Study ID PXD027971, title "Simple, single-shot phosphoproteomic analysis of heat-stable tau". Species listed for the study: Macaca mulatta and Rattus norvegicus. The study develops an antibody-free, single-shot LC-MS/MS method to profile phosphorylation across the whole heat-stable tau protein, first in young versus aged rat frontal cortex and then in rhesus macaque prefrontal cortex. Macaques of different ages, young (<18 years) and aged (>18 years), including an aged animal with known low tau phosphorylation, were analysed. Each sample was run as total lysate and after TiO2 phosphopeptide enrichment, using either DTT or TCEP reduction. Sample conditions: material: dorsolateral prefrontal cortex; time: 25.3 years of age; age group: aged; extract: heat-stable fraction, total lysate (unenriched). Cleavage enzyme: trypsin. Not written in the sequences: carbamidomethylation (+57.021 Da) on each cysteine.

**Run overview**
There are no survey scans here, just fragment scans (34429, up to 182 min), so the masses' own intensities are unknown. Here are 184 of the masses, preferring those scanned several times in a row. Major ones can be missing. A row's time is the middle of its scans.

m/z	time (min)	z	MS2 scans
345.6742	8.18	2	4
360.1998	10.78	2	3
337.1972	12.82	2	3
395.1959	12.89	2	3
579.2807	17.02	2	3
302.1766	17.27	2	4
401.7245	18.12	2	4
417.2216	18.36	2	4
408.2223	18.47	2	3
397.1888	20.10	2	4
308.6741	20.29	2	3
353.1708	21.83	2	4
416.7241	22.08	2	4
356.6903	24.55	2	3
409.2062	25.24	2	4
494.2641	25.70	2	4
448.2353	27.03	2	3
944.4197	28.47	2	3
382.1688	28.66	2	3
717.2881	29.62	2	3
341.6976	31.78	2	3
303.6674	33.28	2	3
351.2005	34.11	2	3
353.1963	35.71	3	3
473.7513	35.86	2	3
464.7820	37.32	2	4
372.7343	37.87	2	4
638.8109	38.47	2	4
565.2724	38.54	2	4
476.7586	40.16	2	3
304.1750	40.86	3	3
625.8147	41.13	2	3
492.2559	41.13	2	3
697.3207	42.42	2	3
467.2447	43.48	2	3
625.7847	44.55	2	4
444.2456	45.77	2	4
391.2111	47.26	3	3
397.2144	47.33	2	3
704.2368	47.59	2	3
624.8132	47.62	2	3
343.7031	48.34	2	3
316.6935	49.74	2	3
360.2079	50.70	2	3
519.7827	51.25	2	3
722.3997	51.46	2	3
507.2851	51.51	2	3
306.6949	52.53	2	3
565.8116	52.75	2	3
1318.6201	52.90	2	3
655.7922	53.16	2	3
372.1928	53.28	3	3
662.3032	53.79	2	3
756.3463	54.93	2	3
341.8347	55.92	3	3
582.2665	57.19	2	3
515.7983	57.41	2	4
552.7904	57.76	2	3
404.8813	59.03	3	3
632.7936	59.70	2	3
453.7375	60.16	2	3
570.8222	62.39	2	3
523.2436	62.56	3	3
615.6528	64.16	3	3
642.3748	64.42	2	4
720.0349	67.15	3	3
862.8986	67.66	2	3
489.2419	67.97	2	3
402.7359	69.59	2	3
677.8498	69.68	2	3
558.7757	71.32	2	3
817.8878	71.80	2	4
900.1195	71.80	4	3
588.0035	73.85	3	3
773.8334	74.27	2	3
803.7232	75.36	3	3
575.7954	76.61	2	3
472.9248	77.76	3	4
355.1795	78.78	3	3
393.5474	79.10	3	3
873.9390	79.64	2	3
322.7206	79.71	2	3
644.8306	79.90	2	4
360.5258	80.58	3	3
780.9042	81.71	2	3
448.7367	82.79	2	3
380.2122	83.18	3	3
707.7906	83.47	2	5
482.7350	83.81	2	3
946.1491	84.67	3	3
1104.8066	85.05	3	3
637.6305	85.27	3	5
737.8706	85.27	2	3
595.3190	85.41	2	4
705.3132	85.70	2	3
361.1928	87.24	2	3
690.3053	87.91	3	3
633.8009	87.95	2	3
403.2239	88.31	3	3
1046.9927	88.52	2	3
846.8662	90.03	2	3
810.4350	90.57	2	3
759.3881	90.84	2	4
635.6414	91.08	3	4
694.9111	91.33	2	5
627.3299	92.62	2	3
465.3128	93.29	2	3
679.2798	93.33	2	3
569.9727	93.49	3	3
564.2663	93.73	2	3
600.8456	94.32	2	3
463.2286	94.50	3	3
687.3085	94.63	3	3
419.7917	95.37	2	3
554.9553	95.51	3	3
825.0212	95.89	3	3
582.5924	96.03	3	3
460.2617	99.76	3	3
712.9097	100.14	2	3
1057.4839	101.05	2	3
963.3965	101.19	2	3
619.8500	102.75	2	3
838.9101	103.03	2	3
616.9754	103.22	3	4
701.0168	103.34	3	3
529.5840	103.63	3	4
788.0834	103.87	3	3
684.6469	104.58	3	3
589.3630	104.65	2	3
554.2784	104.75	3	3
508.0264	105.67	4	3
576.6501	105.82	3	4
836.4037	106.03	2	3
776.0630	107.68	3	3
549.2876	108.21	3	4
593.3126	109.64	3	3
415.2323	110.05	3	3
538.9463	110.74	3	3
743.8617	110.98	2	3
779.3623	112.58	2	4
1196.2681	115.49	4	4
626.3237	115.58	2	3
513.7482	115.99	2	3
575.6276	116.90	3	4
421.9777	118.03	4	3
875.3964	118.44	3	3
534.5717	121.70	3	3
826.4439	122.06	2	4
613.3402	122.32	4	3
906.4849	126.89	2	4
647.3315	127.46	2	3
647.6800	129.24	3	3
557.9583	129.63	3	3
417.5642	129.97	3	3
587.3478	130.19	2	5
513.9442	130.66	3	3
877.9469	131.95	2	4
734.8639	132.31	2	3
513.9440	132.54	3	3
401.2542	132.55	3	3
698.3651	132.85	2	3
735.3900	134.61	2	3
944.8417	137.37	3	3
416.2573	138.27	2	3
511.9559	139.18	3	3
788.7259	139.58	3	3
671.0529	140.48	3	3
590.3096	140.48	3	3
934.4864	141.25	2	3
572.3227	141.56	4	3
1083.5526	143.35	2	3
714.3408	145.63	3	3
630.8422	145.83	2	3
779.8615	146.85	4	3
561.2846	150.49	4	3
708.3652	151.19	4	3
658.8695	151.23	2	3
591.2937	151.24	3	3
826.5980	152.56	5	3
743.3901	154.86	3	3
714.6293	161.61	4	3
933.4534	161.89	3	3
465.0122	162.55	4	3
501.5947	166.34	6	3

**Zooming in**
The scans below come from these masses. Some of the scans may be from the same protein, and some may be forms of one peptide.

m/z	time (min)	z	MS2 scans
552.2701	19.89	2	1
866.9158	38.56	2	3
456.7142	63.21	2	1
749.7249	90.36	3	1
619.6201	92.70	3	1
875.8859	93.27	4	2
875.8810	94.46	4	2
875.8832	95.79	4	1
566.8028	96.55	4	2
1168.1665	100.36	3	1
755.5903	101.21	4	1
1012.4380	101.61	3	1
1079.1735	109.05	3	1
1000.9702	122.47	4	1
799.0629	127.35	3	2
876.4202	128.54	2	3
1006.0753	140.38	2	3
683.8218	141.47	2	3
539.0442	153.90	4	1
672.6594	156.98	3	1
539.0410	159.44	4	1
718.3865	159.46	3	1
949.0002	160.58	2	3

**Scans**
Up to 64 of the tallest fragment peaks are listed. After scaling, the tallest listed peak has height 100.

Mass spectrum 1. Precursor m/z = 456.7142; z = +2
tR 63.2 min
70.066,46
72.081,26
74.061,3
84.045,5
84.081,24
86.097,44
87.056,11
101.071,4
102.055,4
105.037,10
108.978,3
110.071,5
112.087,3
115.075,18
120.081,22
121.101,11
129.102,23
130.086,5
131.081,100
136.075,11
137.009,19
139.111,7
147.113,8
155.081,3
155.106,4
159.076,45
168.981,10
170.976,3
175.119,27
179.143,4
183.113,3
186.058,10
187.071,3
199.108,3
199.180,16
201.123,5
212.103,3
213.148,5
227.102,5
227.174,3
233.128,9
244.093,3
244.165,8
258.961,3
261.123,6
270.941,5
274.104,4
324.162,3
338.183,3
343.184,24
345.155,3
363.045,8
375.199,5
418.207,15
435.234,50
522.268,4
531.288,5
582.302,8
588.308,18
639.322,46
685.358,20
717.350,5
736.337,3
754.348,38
Peak annotations: 70.07 = imm(P), 112.09 = imm(R-NH3), 120.08 = imm(F), 131.08 = a2, 136.08 = imm(Y), 159.08 = b2, 175.12 = y1, 187.07 = internal AN[+0.9840], 233.13 = internal PY-CO, 244.09 = internal AN[+0.9840]G, 261.12 = internal PY, 274.10 = b3, 338.18 = y2, 418.21 = y3-NH3, 435.23 = y3, 582.30 = y4, 639.32 = y5, 754.35 = y6
Ranked matches:
* SAN[+0.9840]GFPYR - 0.99

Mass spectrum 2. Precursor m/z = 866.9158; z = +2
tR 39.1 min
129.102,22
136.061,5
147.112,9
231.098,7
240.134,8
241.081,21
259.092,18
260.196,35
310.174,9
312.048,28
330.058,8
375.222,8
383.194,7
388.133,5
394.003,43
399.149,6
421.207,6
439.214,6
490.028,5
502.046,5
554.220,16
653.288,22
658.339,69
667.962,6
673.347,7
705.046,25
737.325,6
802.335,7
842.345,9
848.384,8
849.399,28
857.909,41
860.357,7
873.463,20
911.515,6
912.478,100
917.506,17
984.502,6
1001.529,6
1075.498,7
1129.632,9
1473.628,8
Peak annotations: 129.10 = y1-H2O, 147.11 = y1, 231.10 = a2, 241.08 = b2-H2O, 259.09 = b2, 260.20 = y2, 375.22 = y3, 388.13 = b3, 399.15 = internal PGED, 658.34 = y6, 673.35 = y12^2+, 737.33 = b13^2+, 842.35 = b7-H2O, 857.91 = parent-H2O^2+, 860.36 = b7, 873.46 = y8, 984.50 = y9-NH3, 1001.53 = y9, 1473.63 = b13
Ranked matches:
* EEESEKQSKPGEDLK - 0.99

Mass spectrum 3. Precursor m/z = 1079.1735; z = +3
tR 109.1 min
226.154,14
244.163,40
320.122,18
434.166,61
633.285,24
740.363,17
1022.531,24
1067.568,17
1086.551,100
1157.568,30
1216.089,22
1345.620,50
Peak annotations: 226.15 = y2-H2O, 244.16 = y2, 320.12 = b3, 434.17 = b4, 633.29 = internal PYEDK, 1086.55 = y10, 1157.57 = y11, 1216.09 = y22^2+
Ranked matches:
* DGFNIEEPYEDKPDKTAEAPPSEAM[+15.9949]TLPK - 0.60

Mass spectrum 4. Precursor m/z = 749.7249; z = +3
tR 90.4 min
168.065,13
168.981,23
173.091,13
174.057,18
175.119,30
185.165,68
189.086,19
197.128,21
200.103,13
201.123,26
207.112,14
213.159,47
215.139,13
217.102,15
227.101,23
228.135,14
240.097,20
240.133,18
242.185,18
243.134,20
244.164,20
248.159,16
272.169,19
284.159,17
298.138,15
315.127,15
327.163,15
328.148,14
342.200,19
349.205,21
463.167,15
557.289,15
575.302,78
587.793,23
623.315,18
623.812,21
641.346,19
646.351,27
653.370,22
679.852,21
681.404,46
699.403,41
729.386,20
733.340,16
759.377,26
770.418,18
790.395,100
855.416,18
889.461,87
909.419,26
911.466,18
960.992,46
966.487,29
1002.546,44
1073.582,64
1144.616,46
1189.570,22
Peak annotations: 185.17 = internal LV-CO, 213.16 = internal LV, 227.10 = internal PE, 242.19 = internal LK, 248.16 = y2, 327.16 = b3, 328.15 = internal PET, 349.21 = y3, 557.29 = y5-H2O, 575.30 = y5, 587.79 = b11^2+, 623.32 = b12^2+, 623.81 = b12^2+ 13C, 641.35 = y12^2+, 679.85 = b13^2+, 729.39 = b14^2+, 790.40 = y7, 889.46 = y8, 960.99 = y18^2+, 966.49 = b9, 1002.55 = y9, 1073.58 = y10, 1144.62 = y11
Ranked matches:
* [-17.0265]-QSKPGEDLKHAALVSQPETTK - 0.99

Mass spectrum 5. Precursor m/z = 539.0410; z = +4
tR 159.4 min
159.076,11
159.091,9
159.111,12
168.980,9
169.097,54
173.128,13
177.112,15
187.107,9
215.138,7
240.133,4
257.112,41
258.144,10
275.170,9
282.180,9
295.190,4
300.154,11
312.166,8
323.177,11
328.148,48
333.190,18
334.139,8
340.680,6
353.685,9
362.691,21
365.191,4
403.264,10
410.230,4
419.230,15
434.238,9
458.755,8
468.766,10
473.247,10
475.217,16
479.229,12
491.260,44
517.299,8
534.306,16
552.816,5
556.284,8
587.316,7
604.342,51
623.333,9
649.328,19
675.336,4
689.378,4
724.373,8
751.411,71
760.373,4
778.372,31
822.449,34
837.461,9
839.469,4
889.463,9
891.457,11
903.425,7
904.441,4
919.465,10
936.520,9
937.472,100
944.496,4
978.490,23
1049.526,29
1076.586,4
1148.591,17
Peak annotations: 169.10 = b2, 258.14 = y2-NH3, 275.17 = y2, 282.18 = internal PAL, 403.26 = y3, 534.31 = y4, 552.82 = b11^2+, 649.33 = y5, 760.37 = y6-H2O, 778.37 = y6, 891.46 = y7, 944.50 = y17^2+, 978.49 = y8, 1049.53 = y9, 1148.59 = y10
Ranked matches:
* APPALFGHTLVASLEDMKQK - 0.99

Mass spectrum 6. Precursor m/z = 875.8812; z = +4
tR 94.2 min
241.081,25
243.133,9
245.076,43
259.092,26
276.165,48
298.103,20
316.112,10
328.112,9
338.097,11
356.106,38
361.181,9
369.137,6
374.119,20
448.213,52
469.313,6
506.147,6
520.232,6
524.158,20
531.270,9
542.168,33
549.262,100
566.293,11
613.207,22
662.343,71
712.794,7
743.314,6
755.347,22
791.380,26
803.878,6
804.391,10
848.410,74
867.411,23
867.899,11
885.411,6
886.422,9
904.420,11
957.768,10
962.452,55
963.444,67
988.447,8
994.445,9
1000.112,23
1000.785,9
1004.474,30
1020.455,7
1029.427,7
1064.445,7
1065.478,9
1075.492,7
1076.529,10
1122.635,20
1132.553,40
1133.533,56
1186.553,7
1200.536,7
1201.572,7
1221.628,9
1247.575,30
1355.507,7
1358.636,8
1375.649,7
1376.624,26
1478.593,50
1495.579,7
Peak annotations: 241.08 = internal EE-H2O, 243.13 = internal EL, 245.08 = b2, 259.09 = internal EE, 298.10 = internal EEG-H2O, 316.11 = internal EEG, 356.11 = b3-H2O, 361.18 = y3, 374.12 = b3, 448.21 = y4, 542.17 = b5-H2O, 549.26 = y5, 613.21 = b6-H2O, 662.34 = y6, 791.38 = y7, 848.41 = y8, 962.45 = y9, 1000.11 = y29^3+, 1132.55 = y11, 1200.54 = y23^2+, 1247.58 = y12, 1355.51 = b13-H2O, 1376.62 = y13
Ranked matches:
* EDEEGAFGEHGSQGTYSNTKEN[+0.9840]GINGELTSADR - 0.70
* EDEEGAFGEHGSQGTYSNTKENGIN[+0.9840]GELTSADR - 0.15
Too few site-determining ions to place the modification firmly.

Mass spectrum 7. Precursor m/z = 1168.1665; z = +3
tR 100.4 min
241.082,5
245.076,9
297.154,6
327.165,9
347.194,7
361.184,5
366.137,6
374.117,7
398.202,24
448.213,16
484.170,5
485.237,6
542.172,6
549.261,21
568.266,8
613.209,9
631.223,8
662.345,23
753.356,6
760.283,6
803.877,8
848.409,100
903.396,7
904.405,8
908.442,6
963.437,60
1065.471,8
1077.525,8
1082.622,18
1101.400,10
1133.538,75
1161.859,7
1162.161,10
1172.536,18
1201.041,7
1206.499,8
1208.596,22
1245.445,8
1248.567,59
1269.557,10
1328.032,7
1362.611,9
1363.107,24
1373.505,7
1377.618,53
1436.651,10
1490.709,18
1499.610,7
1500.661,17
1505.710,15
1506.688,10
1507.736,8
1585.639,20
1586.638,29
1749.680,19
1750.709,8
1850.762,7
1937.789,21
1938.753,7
Peak annotations: 245.08 = b2, 361.18 = y3, 374.12 = b3, 448.21 = y4, 542.17 = b5-H2O, 549.26 = y5, 613.21 = b6-H2O, 631.22 = b6, 662.35 = y6, 760.28 = b7-H2O, 848.41 = y8, 963.44 = y9, 1101.40 = b10, 1133.54 = y11, 1245.45 = b12, 1373.51 = b13
Ranked matches:
* EDEEGAFGEHGSQGTYSNTKENGIN[+0.9840]GELTSADR picked at isotope +2 - 0.90

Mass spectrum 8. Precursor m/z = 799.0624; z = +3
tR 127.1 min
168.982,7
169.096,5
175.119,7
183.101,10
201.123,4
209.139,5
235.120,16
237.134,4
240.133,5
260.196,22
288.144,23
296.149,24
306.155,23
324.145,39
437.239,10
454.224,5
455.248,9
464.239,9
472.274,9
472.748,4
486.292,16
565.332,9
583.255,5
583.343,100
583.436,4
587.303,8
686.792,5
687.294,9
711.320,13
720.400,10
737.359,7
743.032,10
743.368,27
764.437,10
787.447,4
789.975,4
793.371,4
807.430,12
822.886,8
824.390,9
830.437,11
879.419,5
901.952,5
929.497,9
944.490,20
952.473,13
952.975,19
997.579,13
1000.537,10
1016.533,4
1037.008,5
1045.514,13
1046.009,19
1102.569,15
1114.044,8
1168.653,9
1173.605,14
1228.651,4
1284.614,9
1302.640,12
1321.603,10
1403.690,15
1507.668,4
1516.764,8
Peak annotations: 169.10 = b2, 235.12 = internal PH, 260.20 = y2, 288.14 = b3-H2O, 296.15 = internal HW-CO, 306.16 = b3, 324.15 = internal HW, 437.24 = internal PPEI, 464.24 = y8-NH3^2+, 472.75 = y8^2+, 486.29 = y4, 565.33 = y5-H2O, 583.34 = y5, 587.30 = y11^2+, 720.40 = y6, 743.03 = y20^3+, 807.43 = y7, 879.42 = b8, 901.95 = y17^2+, 944.49 = y8, 952.47 = y18^2+, 952.98 = y18^2+ 13C, 1037.01 = y19-NH3^2+, 1045.51 = y19^2+, 1046.01 = y19^2+ 13C, 1102.57 = y10, 1114.04 = y20^2+, 1173.61 = y11, 1284.61 = y12-H2O, 1302.64 = y12, 1403.69 = y13, 1516.76 = y14
Ranked matches:
* APHWTSAQLTEASAHSHPPEIK - 0.99

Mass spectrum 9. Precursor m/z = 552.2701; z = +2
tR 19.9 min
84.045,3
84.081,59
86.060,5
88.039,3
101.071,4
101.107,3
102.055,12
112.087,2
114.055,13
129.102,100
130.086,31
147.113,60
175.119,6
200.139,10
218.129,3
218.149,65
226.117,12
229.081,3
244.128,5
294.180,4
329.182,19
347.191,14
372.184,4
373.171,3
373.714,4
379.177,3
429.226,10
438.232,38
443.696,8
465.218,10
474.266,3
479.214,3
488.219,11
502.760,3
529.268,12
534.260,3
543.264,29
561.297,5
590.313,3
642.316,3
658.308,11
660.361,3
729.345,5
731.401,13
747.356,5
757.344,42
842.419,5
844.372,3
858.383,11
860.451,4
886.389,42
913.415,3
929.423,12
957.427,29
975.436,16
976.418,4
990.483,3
Peak annotations: 84.05 = imm(E-H2O), 84.08 = imm(K-NH3), 86.06 = a1, 88.04 = imm(D), 101.11 = imm(K), 102.06 = imm(E), 112.09 = imm(R-NH3), 114.06 = b1, 129.10 = y1-H2O, 130.09 = y1-NH3, 147.11 = y1, 200.14 = y2-H2O, 218.15 = y2, 229.08 = b2, 244.13 = internal KD, 329.18 = y3-H2O, 347.19 = y3, 373.17 = internal KDE, 373.71 = y6^2+, 379.18 = b6^2+, 429.23 = y7-H2O^2+, 438.23 = y7^2+, 443.70 = b7^2+, 479.21 = b8^2+, 529.27 = internal DERK, 543.26 = parent-H2O^2+, 590.31 = y5, 642.32 = b5, 757.34 = b6, 886.39 = b7, 957.43 = b8, 990.48 = y8
Ranked matches:
* [+42.0106]-ADERKDEAK - 0.99

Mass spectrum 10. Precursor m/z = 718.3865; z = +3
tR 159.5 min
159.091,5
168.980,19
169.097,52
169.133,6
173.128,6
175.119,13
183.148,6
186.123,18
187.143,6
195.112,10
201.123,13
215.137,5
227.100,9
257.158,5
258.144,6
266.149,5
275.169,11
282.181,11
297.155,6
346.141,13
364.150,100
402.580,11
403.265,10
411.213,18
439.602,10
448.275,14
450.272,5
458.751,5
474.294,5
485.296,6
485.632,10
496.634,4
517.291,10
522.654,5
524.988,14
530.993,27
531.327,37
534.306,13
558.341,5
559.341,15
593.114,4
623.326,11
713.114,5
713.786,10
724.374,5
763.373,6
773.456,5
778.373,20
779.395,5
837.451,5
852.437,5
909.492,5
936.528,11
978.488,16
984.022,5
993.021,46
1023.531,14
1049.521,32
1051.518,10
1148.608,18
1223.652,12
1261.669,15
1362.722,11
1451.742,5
The same neutral mass as scan 5, in a different charge state and at about the same time. The peaks in common include that scan's b2, y2, y3, y4, y6, y8, y9 and y10.
Peak annotations: 169.10 = b2, 257.16 = y2-H2O, 258.14 = y2-NH3, 266.15 = b3, 275.17 = y2, 282.18 = internal PAL, 403.27 = y3, 450.27 = b5, 534.31 = y4, 623.33 = internal PALFGH, 778.37 = y6, 852.44 = y15^2+, 978.49 = y8, 984.02 = y18-H2O^2+, 993.02 = y18^2+, 1049.52 = y9, 1148.61 = y10, 1261.67 = y11, 1362.72 = y12
Ranked matches:
* APPALFGHTLVASLEDMKQK - 0.99

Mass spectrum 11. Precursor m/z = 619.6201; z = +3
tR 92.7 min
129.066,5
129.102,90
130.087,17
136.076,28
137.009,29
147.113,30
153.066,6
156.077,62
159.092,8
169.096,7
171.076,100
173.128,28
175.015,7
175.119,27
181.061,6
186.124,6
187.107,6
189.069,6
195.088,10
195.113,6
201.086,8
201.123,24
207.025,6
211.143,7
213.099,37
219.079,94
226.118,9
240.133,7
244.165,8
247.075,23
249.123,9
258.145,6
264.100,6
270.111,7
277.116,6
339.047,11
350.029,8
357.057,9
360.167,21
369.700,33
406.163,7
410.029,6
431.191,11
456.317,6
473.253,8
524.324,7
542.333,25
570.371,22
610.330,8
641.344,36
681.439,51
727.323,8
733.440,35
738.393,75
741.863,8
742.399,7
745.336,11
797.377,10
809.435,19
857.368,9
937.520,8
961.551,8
Peak annotations: 156.08 = y1, 195.09 = y2-H2O, 213.10 = y2, 219.08 = a2, 247.08 = b2, 360.17 = y3, 369.70 = y7^2+, 473.25 = y4, 641.34 = y6, 738.39 = y7, 741.86 = y14^2+, 797.38 = y15-NH3^2+, 809.44 = y8, 937.52 = y9
Ranked matches:
* DMQGTEEEKAPPALFGH - 0.99

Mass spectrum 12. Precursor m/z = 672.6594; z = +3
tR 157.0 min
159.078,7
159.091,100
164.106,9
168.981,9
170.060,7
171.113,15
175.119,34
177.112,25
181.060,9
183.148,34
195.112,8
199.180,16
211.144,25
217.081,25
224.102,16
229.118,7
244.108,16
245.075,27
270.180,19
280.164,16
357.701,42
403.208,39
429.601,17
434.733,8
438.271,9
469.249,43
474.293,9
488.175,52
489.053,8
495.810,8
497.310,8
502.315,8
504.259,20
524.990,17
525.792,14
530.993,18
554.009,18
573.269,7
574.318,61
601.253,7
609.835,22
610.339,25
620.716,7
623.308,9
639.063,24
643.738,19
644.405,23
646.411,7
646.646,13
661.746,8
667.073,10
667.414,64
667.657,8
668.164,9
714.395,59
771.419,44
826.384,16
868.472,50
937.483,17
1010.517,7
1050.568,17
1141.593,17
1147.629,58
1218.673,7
Peak annotations: 159.09 = imm(W), 171.11 = internal GL, 175.12 = y1, 183.15 = internal PI-CO, 211.14 = internal PI, 217.08 = a2, 244.11 = internal WG, 245.08 = b2, 270.18 = internal GLV, 357.70 = y6^2+, 403.21 = y3, 434.73 = y8^2+, 469.25 = y9-H3PO4^2+, 488.18 = b4, 504.26 = y4, 525.79 = y10-H3PO4^2+, 573.27 = a5, 574.32 = y11-H3PO4^2+, 601.25 = b5, 609.84 = y12-H3PO4^2+, 610.34 = y12-H3PO4^2+ 13C, 623.31 = y11^2+, 714.40 = y6, 771.42 = y7, 868.47 = y8, 937.48 = y9-H3PO4, 1050.57 = y10-H3PO4, 1147.63 = y11-H3PO4, 1218.67 = y12-H3PO4
Ranked matches:
* DEWGLVAPIS[+79.9663]PGPLTPMR - 0.99

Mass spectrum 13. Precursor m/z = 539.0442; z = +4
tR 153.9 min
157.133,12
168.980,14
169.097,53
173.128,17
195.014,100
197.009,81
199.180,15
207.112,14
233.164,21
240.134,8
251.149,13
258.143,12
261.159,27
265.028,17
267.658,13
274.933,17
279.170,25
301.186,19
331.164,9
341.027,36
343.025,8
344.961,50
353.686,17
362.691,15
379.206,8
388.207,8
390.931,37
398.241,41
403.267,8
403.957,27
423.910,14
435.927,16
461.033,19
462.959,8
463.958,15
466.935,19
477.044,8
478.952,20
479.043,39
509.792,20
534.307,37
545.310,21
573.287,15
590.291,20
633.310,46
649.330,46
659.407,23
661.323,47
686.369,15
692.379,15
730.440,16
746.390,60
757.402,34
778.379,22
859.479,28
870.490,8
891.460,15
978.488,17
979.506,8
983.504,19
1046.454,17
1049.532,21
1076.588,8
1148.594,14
The same neutral mass as scan 10, at another charge, but 6 min earlier. Recurring here: that scan's b2, y3, y4, y6, y8, y9 and y10.
Peak annotations: 169.10 = b2, 258.14 = y2-NH3, 267.66 = y4^2+, 403.27 = y3, 534.31 = y4, 649.33 = y5, 778.38 = y6, 891.46 = y7, 978.49 = y8, 1049.53 = y9, 1148.59 = y10
Ranked matches:
* APPALFGHTLVASLEDMKQK - 0.90

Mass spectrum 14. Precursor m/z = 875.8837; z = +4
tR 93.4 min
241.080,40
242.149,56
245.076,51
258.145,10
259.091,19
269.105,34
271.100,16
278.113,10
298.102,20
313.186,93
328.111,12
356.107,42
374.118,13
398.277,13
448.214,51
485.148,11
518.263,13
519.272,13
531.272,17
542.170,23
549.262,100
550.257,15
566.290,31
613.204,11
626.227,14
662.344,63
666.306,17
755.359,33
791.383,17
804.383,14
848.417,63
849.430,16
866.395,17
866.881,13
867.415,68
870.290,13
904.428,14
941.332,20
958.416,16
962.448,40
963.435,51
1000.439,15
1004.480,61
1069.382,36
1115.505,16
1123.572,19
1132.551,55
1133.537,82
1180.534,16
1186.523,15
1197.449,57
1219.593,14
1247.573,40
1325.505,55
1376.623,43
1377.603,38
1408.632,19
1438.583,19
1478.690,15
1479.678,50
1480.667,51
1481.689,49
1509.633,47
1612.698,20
Peak annotations: 245.08 = b2, 356.11 = b3-H2O, 374.12 = b3, 448.21 = y4, 485.15 = b4-H2O, 542.17 = b5-H2O, 549.26 = y5, 613.20 = b6-H2O, 662.34 = y6, 791.38 = y7, 848.42 = y8, 962.45 = y9, 1132.55 = y11, 1247.57 = y12, 1376.62 = y13
Ranked matches:
* EDEEGAFGEHGSQGTYSNTKEN[+0.9840]GINGELTSADR - 0.55
* EDEEGAFGEHGSQGTYSNTKENGIN[+0.9840]GELTSADR - 0.35

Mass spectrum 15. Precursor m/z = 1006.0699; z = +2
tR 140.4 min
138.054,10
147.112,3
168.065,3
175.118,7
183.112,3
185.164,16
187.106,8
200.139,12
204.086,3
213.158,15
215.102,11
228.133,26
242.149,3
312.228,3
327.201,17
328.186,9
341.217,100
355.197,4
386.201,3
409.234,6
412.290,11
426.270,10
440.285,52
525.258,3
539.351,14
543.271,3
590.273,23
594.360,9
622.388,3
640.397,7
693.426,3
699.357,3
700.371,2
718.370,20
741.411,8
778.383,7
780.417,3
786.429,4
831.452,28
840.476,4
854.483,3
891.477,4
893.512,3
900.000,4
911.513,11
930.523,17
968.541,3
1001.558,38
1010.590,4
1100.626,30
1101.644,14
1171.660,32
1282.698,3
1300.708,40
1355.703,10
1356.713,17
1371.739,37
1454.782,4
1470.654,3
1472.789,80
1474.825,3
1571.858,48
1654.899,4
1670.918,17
Peak annotations: 147.11 = y1, 185.16 = a2, 200.14 = internal VQ-CO, 213.16 = b2, 228.13 = internal VQ, 242.15 = internal AVA, 327.20 = internal VQV, 341.22 = b3, 386.20 = y3-H2O, 412.29 = a4, 426.27 = internal VQVV, 440.29 = b4, 539.35 = b5, 590.27 = y5, 622.39 = b6-H2O, 640.40 = b6, 693.43 = b7-H2O, 718.37 = y6, 786.43 = y15^2+, 831.45 = y7, 840.48 = b8, 891.48 = y17-NH3^2+, 893.51 = b9-H2O, 900.00 = y17^2+, 911.51 = b9, 930.52 = y8, 1001.56 = y9, 1010.59 = b10, 1100.63 = y10, 1171.66 = y11, 1282.70 = y12-H2O, 1300.71 = y12, 1371.74 = y13, 1454.78 = y14-H2O, 1472.79 = y14, 1571.86 = y15, 1670.92 = y16
Ranked matches:
* IVQVVTAEAVAVLKGEQEK - 0.90

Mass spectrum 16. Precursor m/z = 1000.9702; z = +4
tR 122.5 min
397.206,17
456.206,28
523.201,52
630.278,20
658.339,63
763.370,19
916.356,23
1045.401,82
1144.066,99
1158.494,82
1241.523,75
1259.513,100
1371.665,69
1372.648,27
Peak annotations: 456.21 = internal PSAAE, 523.20 = b8^2+, 630.28 = b10^2+, 658.34 = y6, 916.36 = b7, 1045.40 = b8, 1144.07 = y20^2+, 1158.49 = b9, 1241.52 = b10-H2O, 1259.51 = b10, 1371.67 = y25^2+
Ranked matches:
* MEFHDQQELTPSAAEPLDTKEEESEKQSKPGEDLK - 0.60

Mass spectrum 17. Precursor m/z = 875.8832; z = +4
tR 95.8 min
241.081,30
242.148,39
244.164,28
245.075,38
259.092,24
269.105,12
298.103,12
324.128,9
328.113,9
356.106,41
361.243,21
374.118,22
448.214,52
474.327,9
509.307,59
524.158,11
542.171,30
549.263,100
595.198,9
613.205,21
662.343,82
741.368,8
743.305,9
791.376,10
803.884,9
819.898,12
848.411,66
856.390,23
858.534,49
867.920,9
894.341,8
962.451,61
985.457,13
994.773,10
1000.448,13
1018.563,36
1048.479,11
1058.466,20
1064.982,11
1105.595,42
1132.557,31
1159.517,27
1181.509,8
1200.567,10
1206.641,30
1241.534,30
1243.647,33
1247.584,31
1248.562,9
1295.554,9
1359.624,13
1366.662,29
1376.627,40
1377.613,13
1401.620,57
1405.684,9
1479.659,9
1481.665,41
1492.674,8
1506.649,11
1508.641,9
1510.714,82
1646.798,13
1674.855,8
Peak annotations: 241.08 = internal EE-H2O, 245.08 = b2, 259.09 = internal EE, 324.13 = internal GEH, 356.11 = b3-H2O, 374.12 = b3, 448.21 = y4, 542.17 = b5-H2O, 549.26 = y5, 613.21 = b6-H2O, 662.34 = y6, 848.41 = y8, 962.45 = y9, 985.46 = y18^2+, 1132.56 = y11, 1247.58 = y12, 1376.63 = y13
Ranked matches:
* EDEEGAFGEHGSQGTYSNTKEN[+0.9840]GINGELTSADR - 0.90

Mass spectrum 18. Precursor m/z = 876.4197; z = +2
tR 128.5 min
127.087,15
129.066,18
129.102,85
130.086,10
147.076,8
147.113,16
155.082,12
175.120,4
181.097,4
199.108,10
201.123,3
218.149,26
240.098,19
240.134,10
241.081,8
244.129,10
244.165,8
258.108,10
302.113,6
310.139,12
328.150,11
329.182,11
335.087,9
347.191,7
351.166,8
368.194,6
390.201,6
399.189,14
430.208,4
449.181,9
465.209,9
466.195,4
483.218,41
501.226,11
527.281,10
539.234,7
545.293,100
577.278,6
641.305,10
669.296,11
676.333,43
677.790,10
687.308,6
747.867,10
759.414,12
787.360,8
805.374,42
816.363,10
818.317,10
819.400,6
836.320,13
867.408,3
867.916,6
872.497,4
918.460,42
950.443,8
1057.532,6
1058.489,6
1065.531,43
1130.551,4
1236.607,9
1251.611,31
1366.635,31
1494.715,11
Peak annotations: 129.10 = y1-H2O, 130.09 = y1-NH3, 147.11 = y1, 181.10 = internal PT-H2O, 199.11 = internal PT, 201.12 = y2-NH3, 218.15 = y2, 240.10 = b2-H2O, 241.08 = b2-NH3, 244.13 = internal KD, 258.11 = b2, 302.11 = internal DW, 310.14 = internal PTE-H2O, 328.15 = internal PTE, 329.18 = y3-H2O, 347.19 = y3, 368.19 = b3-H2O, 390.20 = internal FIE, 399.19 = internal PTEA, 430.21 = internal KDW, 449.18 = internal DWF, 483.22 = b4-H2O, 501.23 = b4, 527.28 = y5-H2O, 545.29 = y5, 577.28 = internal KDWF, 669.30 = b5-H2O, 676.33 = y6, 687.31 = b5, 747.87 = y12^2+, 787.36 = y7-H2O, 805.37 = y7, 816.36 = b6-H2O, 867.41 = parent-H2O^2+, 867.92 = parent-H2O^2+ 13C, 918.46 = y8, 1058.49 = b8-H2O, 1065.53 = y9, 1251.61 = y10, 1366.64 = y11, 1494.72 = y12
Ranked matches:
* EQKDWFIEMPTEAK - 0.99

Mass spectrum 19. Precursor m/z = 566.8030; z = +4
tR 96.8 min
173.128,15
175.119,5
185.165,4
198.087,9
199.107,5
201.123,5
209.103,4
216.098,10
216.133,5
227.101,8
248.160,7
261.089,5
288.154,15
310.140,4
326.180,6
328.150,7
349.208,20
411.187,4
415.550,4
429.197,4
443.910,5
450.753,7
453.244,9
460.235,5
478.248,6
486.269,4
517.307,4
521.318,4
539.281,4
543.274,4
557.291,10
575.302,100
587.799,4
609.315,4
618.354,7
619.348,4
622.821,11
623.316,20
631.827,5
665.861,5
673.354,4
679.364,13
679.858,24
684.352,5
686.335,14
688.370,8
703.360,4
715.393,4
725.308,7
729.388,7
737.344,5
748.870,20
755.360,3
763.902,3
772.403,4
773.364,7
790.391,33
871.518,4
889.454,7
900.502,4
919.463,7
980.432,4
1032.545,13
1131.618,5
Compared with scan 4, the neutral mass is about 17.03 Da heavier. Recurring here: that scan's y2, y3, y5, y7 and y8. Moved by the same mass, divided by the ion's charge: that scan's b12^2+ to 631.83, b13^2+ to 688.37.
Peak annotations: 198.09 = b2-H2O, 199.11 = internal PE-CO, 209.10 = internal HA, 216.10 = b2, 216.13 = internal SK, 227.10 = internal PE, 248.16 = y2, 288.15 = y5^2+, 310.14 = internal PET-H2O, 326.18 = b3-H2O, 328.15 = internal PET, 349.21 = y3, 429.20 = internal PETT, 460.24 = y4-H2O, 478.25 = y4, 557.29 = y5-H2O, 575.30 = y5, 587.80 = b11-NH3^2+, 622.82 = b12-H2O^2+, 623.32 = b12-NH3^2+, 631.83 = b12^2+, 679.36 = b13-H2O^2+, 679.86 = b13-NH3^2+, 686.34 = y6-NH3, 688.37 = b13^2+, 703.36 = y6, 725.31 = b7-NH3, 729.39 = b14-NH3^2+, 773.36 = y7-NH3, 790.39 = y7, 889.45 = y8
Ranked matches:
* QSKPGEDLKHAALVSQPETTK - 0.90

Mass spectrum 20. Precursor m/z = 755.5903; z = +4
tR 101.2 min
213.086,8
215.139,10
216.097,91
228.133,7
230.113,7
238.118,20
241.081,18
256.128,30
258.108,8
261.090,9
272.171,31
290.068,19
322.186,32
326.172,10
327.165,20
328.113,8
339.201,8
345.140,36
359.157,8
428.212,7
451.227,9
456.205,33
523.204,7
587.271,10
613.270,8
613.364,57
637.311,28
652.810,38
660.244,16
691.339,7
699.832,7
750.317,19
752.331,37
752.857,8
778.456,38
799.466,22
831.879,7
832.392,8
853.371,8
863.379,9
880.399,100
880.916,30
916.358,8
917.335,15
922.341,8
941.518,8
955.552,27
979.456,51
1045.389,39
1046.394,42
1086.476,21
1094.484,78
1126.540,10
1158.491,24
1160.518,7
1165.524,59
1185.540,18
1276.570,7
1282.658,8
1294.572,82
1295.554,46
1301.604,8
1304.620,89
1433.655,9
Peak annotations: 230.11 = internal SAA, 238.12 = internal PSA-H2O, 256.13 = internal PSA, 261.09 = b2, 326.17 = internal PLD, 327.17 = internal PSAA, 359.16 = internal SAAE, 456.21 = internal PSAAE, 523.20 = b8^2+, 587.27 = y16^3+, 652.81 = y11^2+, 660.24 = b5, 750.32 = y6, 752.86 = y13^2+, 831.88 = y15^2+, 880.40 = y16^2+, 916.36 = b7, 979.46 = y8, 1045.39 = b8, 1046.39 = b8 13C, 1094.48 = y9, 1158.49 = b9, 1304.62 = y11, 1433.66 = y12
Ranked matches:
* MEFHDQQELTPSAAEPLDTKEEESEK picked at isotope +1 - 0.70
* MEFHDQQ[+0.9840]ELTPSAAEPLDTKEEESEK - 0.10
* MEFHDQ[+0.9840]QELTPSAAEPLDTKEEESEK - 0.05

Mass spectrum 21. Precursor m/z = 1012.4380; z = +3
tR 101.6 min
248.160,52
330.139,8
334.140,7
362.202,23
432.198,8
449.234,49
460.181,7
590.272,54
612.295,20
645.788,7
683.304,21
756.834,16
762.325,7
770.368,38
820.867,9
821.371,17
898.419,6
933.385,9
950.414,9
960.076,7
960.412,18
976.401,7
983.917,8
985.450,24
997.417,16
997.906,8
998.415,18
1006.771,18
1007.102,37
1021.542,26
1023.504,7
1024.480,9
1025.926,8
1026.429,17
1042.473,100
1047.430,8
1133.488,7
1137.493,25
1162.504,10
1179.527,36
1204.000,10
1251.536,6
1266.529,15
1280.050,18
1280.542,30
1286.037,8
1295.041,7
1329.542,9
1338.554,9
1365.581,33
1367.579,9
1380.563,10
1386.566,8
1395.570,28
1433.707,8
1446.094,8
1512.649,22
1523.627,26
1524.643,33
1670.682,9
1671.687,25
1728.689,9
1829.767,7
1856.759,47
Peak annotations: 248.16 = y2, 330.14 = b4, 334.14 = internal FGE, 362.20 = y3, 449.23 = y4, 460.18 = b5-NH3, 590.27 = y11^2+, 612.30 = y5, 645.79 = y12-H2O^2+, 683.30 = y13^2+, 756.83 = y14^2+, 762.33 = b14^2+, 770.37 = y7, 820.87 = y16^2+, 821.37 = y16^2+ 13C, 898.42 = y8, 985.45 = y9, 997.42 = b18^2+, 998.42 = y19-H2O^2+, 1006.77 = parent-NH3^3+, 1007.10 = parent-NH3^3+ 13C, 1024.48 = y10-H2O, 1025.93 = b19^2+, 1026.43 = b19^2+ 13C, 1042.47 = y10, 1133.49 = b21^2+, 1137.49 = b10, 1162.50 = y11-NH3, 1179.53 = y11, 1204.00 = b23-NH3^2+, 1266.53 = b11, 1280.05 = y23^2+, 1280.54 = y23^2+ 13C, 1365.58 = y13, 1367.58 = a12, 1395.57 = b12, 1512.65 = y14, 1523.63 = b14, 1524.64 = b14 13C, 1670.68 = b15, 1856.76 = b17
Ranked matches:
* SANGFPYREDEEGAFGEHGSQGTYSNTK - 0.99

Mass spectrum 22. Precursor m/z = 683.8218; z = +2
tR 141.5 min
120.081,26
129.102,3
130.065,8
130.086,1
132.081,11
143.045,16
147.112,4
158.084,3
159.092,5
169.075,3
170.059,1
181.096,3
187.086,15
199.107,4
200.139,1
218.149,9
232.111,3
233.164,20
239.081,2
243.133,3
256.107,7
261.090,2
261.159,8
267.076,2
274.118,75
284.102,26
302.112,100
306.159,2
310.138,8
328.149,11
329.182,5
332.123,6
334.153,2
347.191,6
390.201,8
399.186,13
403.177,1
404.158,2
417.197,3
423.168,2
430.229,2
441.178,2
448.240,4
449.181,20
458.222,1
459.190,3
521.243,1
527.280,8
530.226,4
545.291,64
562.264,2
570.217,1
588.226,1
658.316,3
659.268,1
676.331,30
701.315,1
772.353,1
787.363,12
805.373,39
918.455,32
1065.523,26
Relative to scan 18, the neutral mass is about 385.20 Da lighter. Shared peaks include that scan's y1, y2, y3, y5, y6, y7, y8 and y9. Shifted by that mass: that scan's b5 to 302.11 (b2 here).
Peak annotations: 120.08 = imm(F), 129.10 = y1-H2O, 130.09 = y1-NH3, 147.11 = y1, 159.09 = imm(W), 181.10 = internal PT-H2O, 199.11 = internal PT, 200.14 = y2-H2O, 218.15 = y2, 233.16 = internal FI-CO, 243.13 = internal IE, 261.09 = internal EM, 261.16 = internal FI, 274.12 = a2, 284.10 = b2-H2O, 302.11 = b2, 306.16 = internal WF-CO, 310.14 = internal PTE-H2O, 328.15 = internal PTE, 329.18 = y3-H2O, 334.15 = internal WF, 347.19 = y3, 390.20 = internal FIE, 399.19 = internal PTEA, 430.23 = y4-H2O, 448.24 = y4, 449.18 = b3, 459.19 = internal EMPT, 521.24 = internal FIEM, 527.28 = y5-H2O, 545.29 = y5, 562.26 = b4, 658.32 = y6-H2O, 676.33 = y6, 787.36 = y7-H2O, 805.37 = y7, 918.46 = y8, 1065.52 = y9
Ranked matches:
* DWFIEMPTEAK - 0.99

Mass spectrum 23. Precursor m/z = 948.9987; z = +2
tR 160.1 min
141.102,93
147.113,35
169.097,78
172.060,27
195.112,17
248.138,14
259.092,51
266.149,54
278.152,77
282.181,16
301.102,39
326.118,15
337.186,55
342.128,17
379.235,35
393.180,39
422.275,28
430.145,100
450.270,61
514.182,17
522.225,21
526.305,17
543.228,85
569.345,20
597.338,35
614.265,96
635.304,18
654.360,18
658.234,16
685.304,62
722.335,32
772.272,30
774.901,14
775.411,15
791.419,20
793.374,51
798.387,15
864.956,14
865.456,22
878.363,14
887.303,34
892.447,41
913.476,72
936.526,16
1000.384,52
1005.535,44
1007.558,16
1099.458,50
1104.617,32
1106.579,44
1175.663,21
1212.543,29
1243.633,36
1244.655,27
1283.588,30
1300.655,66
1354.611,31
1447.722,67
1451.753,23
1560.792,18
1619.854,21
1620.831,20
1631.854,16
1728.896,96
Relative to scan 5, the neutral mass is about 256.15 Da lighter. Shared peaks include scan 5's b2. Moved by the same mass: that scan's y3 to 147.11 (y1 here), y4 to 278.15 (y2 here), y5 to 393.18 (y3 here), y6 to 522.23 (y4 here), y7 to 635.30 (y5 here).
Peak annotations: 141.10 = a2, 147.11 = y1, 169.10 = b2, 195.11 = internal PP, 248.14 = b3-H2O, 266.15 = b3, 278.15 = y2, 282.18 = internal PAL, 337.19 = b4, 379.24 = internal PPAL, 393.18 = y3, 422.28 = a5, 450.27 = b5, 522.23 = y4, 526.31 = internal PPALF, 569.35 = a6, 597.34 = b6, 635.30 = y5, 654.36 = b7, 722.34 = y6, 791.42 = b8, 793.37 = y7, 864.96 = y16^2+, 865.46 = y16^2+ 13C, 892.45 = y8, 913.48 = y17^2+, 1104.62 = b11, 1106.58 = y10, 1175.66 = b12, 1243.63 = y11, 1300.66 = y12, 1447.72 = y13, 1619.85 = b16, 1631.85 = y15, 1728.90 = y16
Ranked matches:
* APPALFGHTLVASLEDMK - 0.99

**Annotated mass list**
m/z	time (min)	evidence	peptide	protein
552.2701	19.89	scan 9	[+42.0106]-ADERKDEAK	Microtubule-associated protein (G7N8T0)
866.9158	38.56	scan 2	EEESEKQSKPGEDLK	Microtubule-associated protein (G7N8T0)
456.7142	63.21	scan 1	SAN[+0.9840]GFPYR	Microtubule-associated protein (G7N8T0)
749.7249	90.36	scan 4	[-17.0265]-QSKPGEDLKHAALVSQPETTK	Microtubule-associated protein (G7N8T0)
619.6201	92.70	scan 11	DMQGTEEEKAPPALFGH	Microtubule-associated protein (G7N8T0)
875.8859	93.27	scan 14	EDEEGAFGEHGSQGTYSNTKEN[+0.9840]GINGELTSADR (uncertain)	Microtubule-associated protein (G7N8T0)
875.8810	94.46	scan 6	EDEEGAFGEHGSQGTYSNTKEN[+0.9840]GINGELTSADR (site uncertain)	Microtubule-associated protein (G7N8T0)
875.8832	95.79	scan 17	EDEEGAFGEHGSQGTYSNTKEN[+0.9840]GINGELTSADR	Microtubule-associated protein (G7N8T0)
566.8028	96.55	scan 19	QSKPGEDLKHAALVSQPETTK	Microtubule-associated protein (G7N8T0)
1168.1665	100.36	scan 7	EDEEGAFGEHGSQGTYSNTKENGIN[+0.9840]GELTSADR picked at isotope +2	Microtubule-associated protein (G7N8T0)
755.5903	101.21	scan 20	MEFHDQQELTPSAAEPLDTKEEESEK picked at isotope +1 (modification uncertain)	Microtubule-associated protein (G7N8T0)
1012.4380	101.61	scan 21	SANGFPYREDEEGAFGEHGSQGTYSNTK	Microtubule-associated protein (G7N8T0)
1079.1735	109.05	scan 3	DGFNIEEPYEDKPDKTAEAPPSEAM[+15.9949]TLPK (uncertain)	a variant or close relative of Microtubule-associated protein (G7N8T0), if the peptide is right
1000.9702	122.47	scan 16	MEFHDQQELTPSAAEPLDTKEEESEKQSKPGEDLK (uncertain)	Microtubule-associated protein (G7N8T0), if the peptide is right
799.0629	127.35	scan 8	APHWTSAQLTEASAHSHPPEIK	Microtubule-associated protein (G7N8T0)
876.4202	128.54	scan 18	EQKDWFIEMPTEAK	Microtubule-associated protein (G7N8T0)
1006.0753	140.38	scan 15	IVQVVTAEAVAVLKGEQEK	Microtubule-associated protein (G7N8T0)
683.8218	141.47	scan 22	DWFIEMPTEAK	Microtubule-associated protein (G7N8T0)
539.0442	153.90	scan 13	APPALFGHTLVASLEDMKQK	Microtubule-associated protein (G7N8T0)
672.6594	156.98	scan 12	DEWGLVAPIS[+79.9663]PGPLTPMR	Microtubule-associated protein (G7N8T0)
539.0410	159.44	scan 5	APPALFGHTLVASLEDMKQK	Microtubule-associated protein (G7N8T0)
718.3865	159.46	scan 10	APPALFGHTLVASLEDMKQK	Microtubule-associated protein (G7N8T0)
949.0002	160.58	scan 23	APPALFGHTLVASLEDMK	Microtubule-associated protein (G7N8T0)

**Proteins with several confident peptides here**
- Scans 1, 2, 4, 5, 6, 7, 8, 9, 10, 11, 12, 13, 14, 15, 17, 18, 19, 20, 21, 22 and 23: 15 peptides of Microtubule-associated protein (EGK_04746, G7N8T0). These scans cover residues 2-32, 44-84, 94-112, 159-205, 212-240, 261-274 and 276-293 of its 1827 residues. Scans 3 and 16 may belong here too.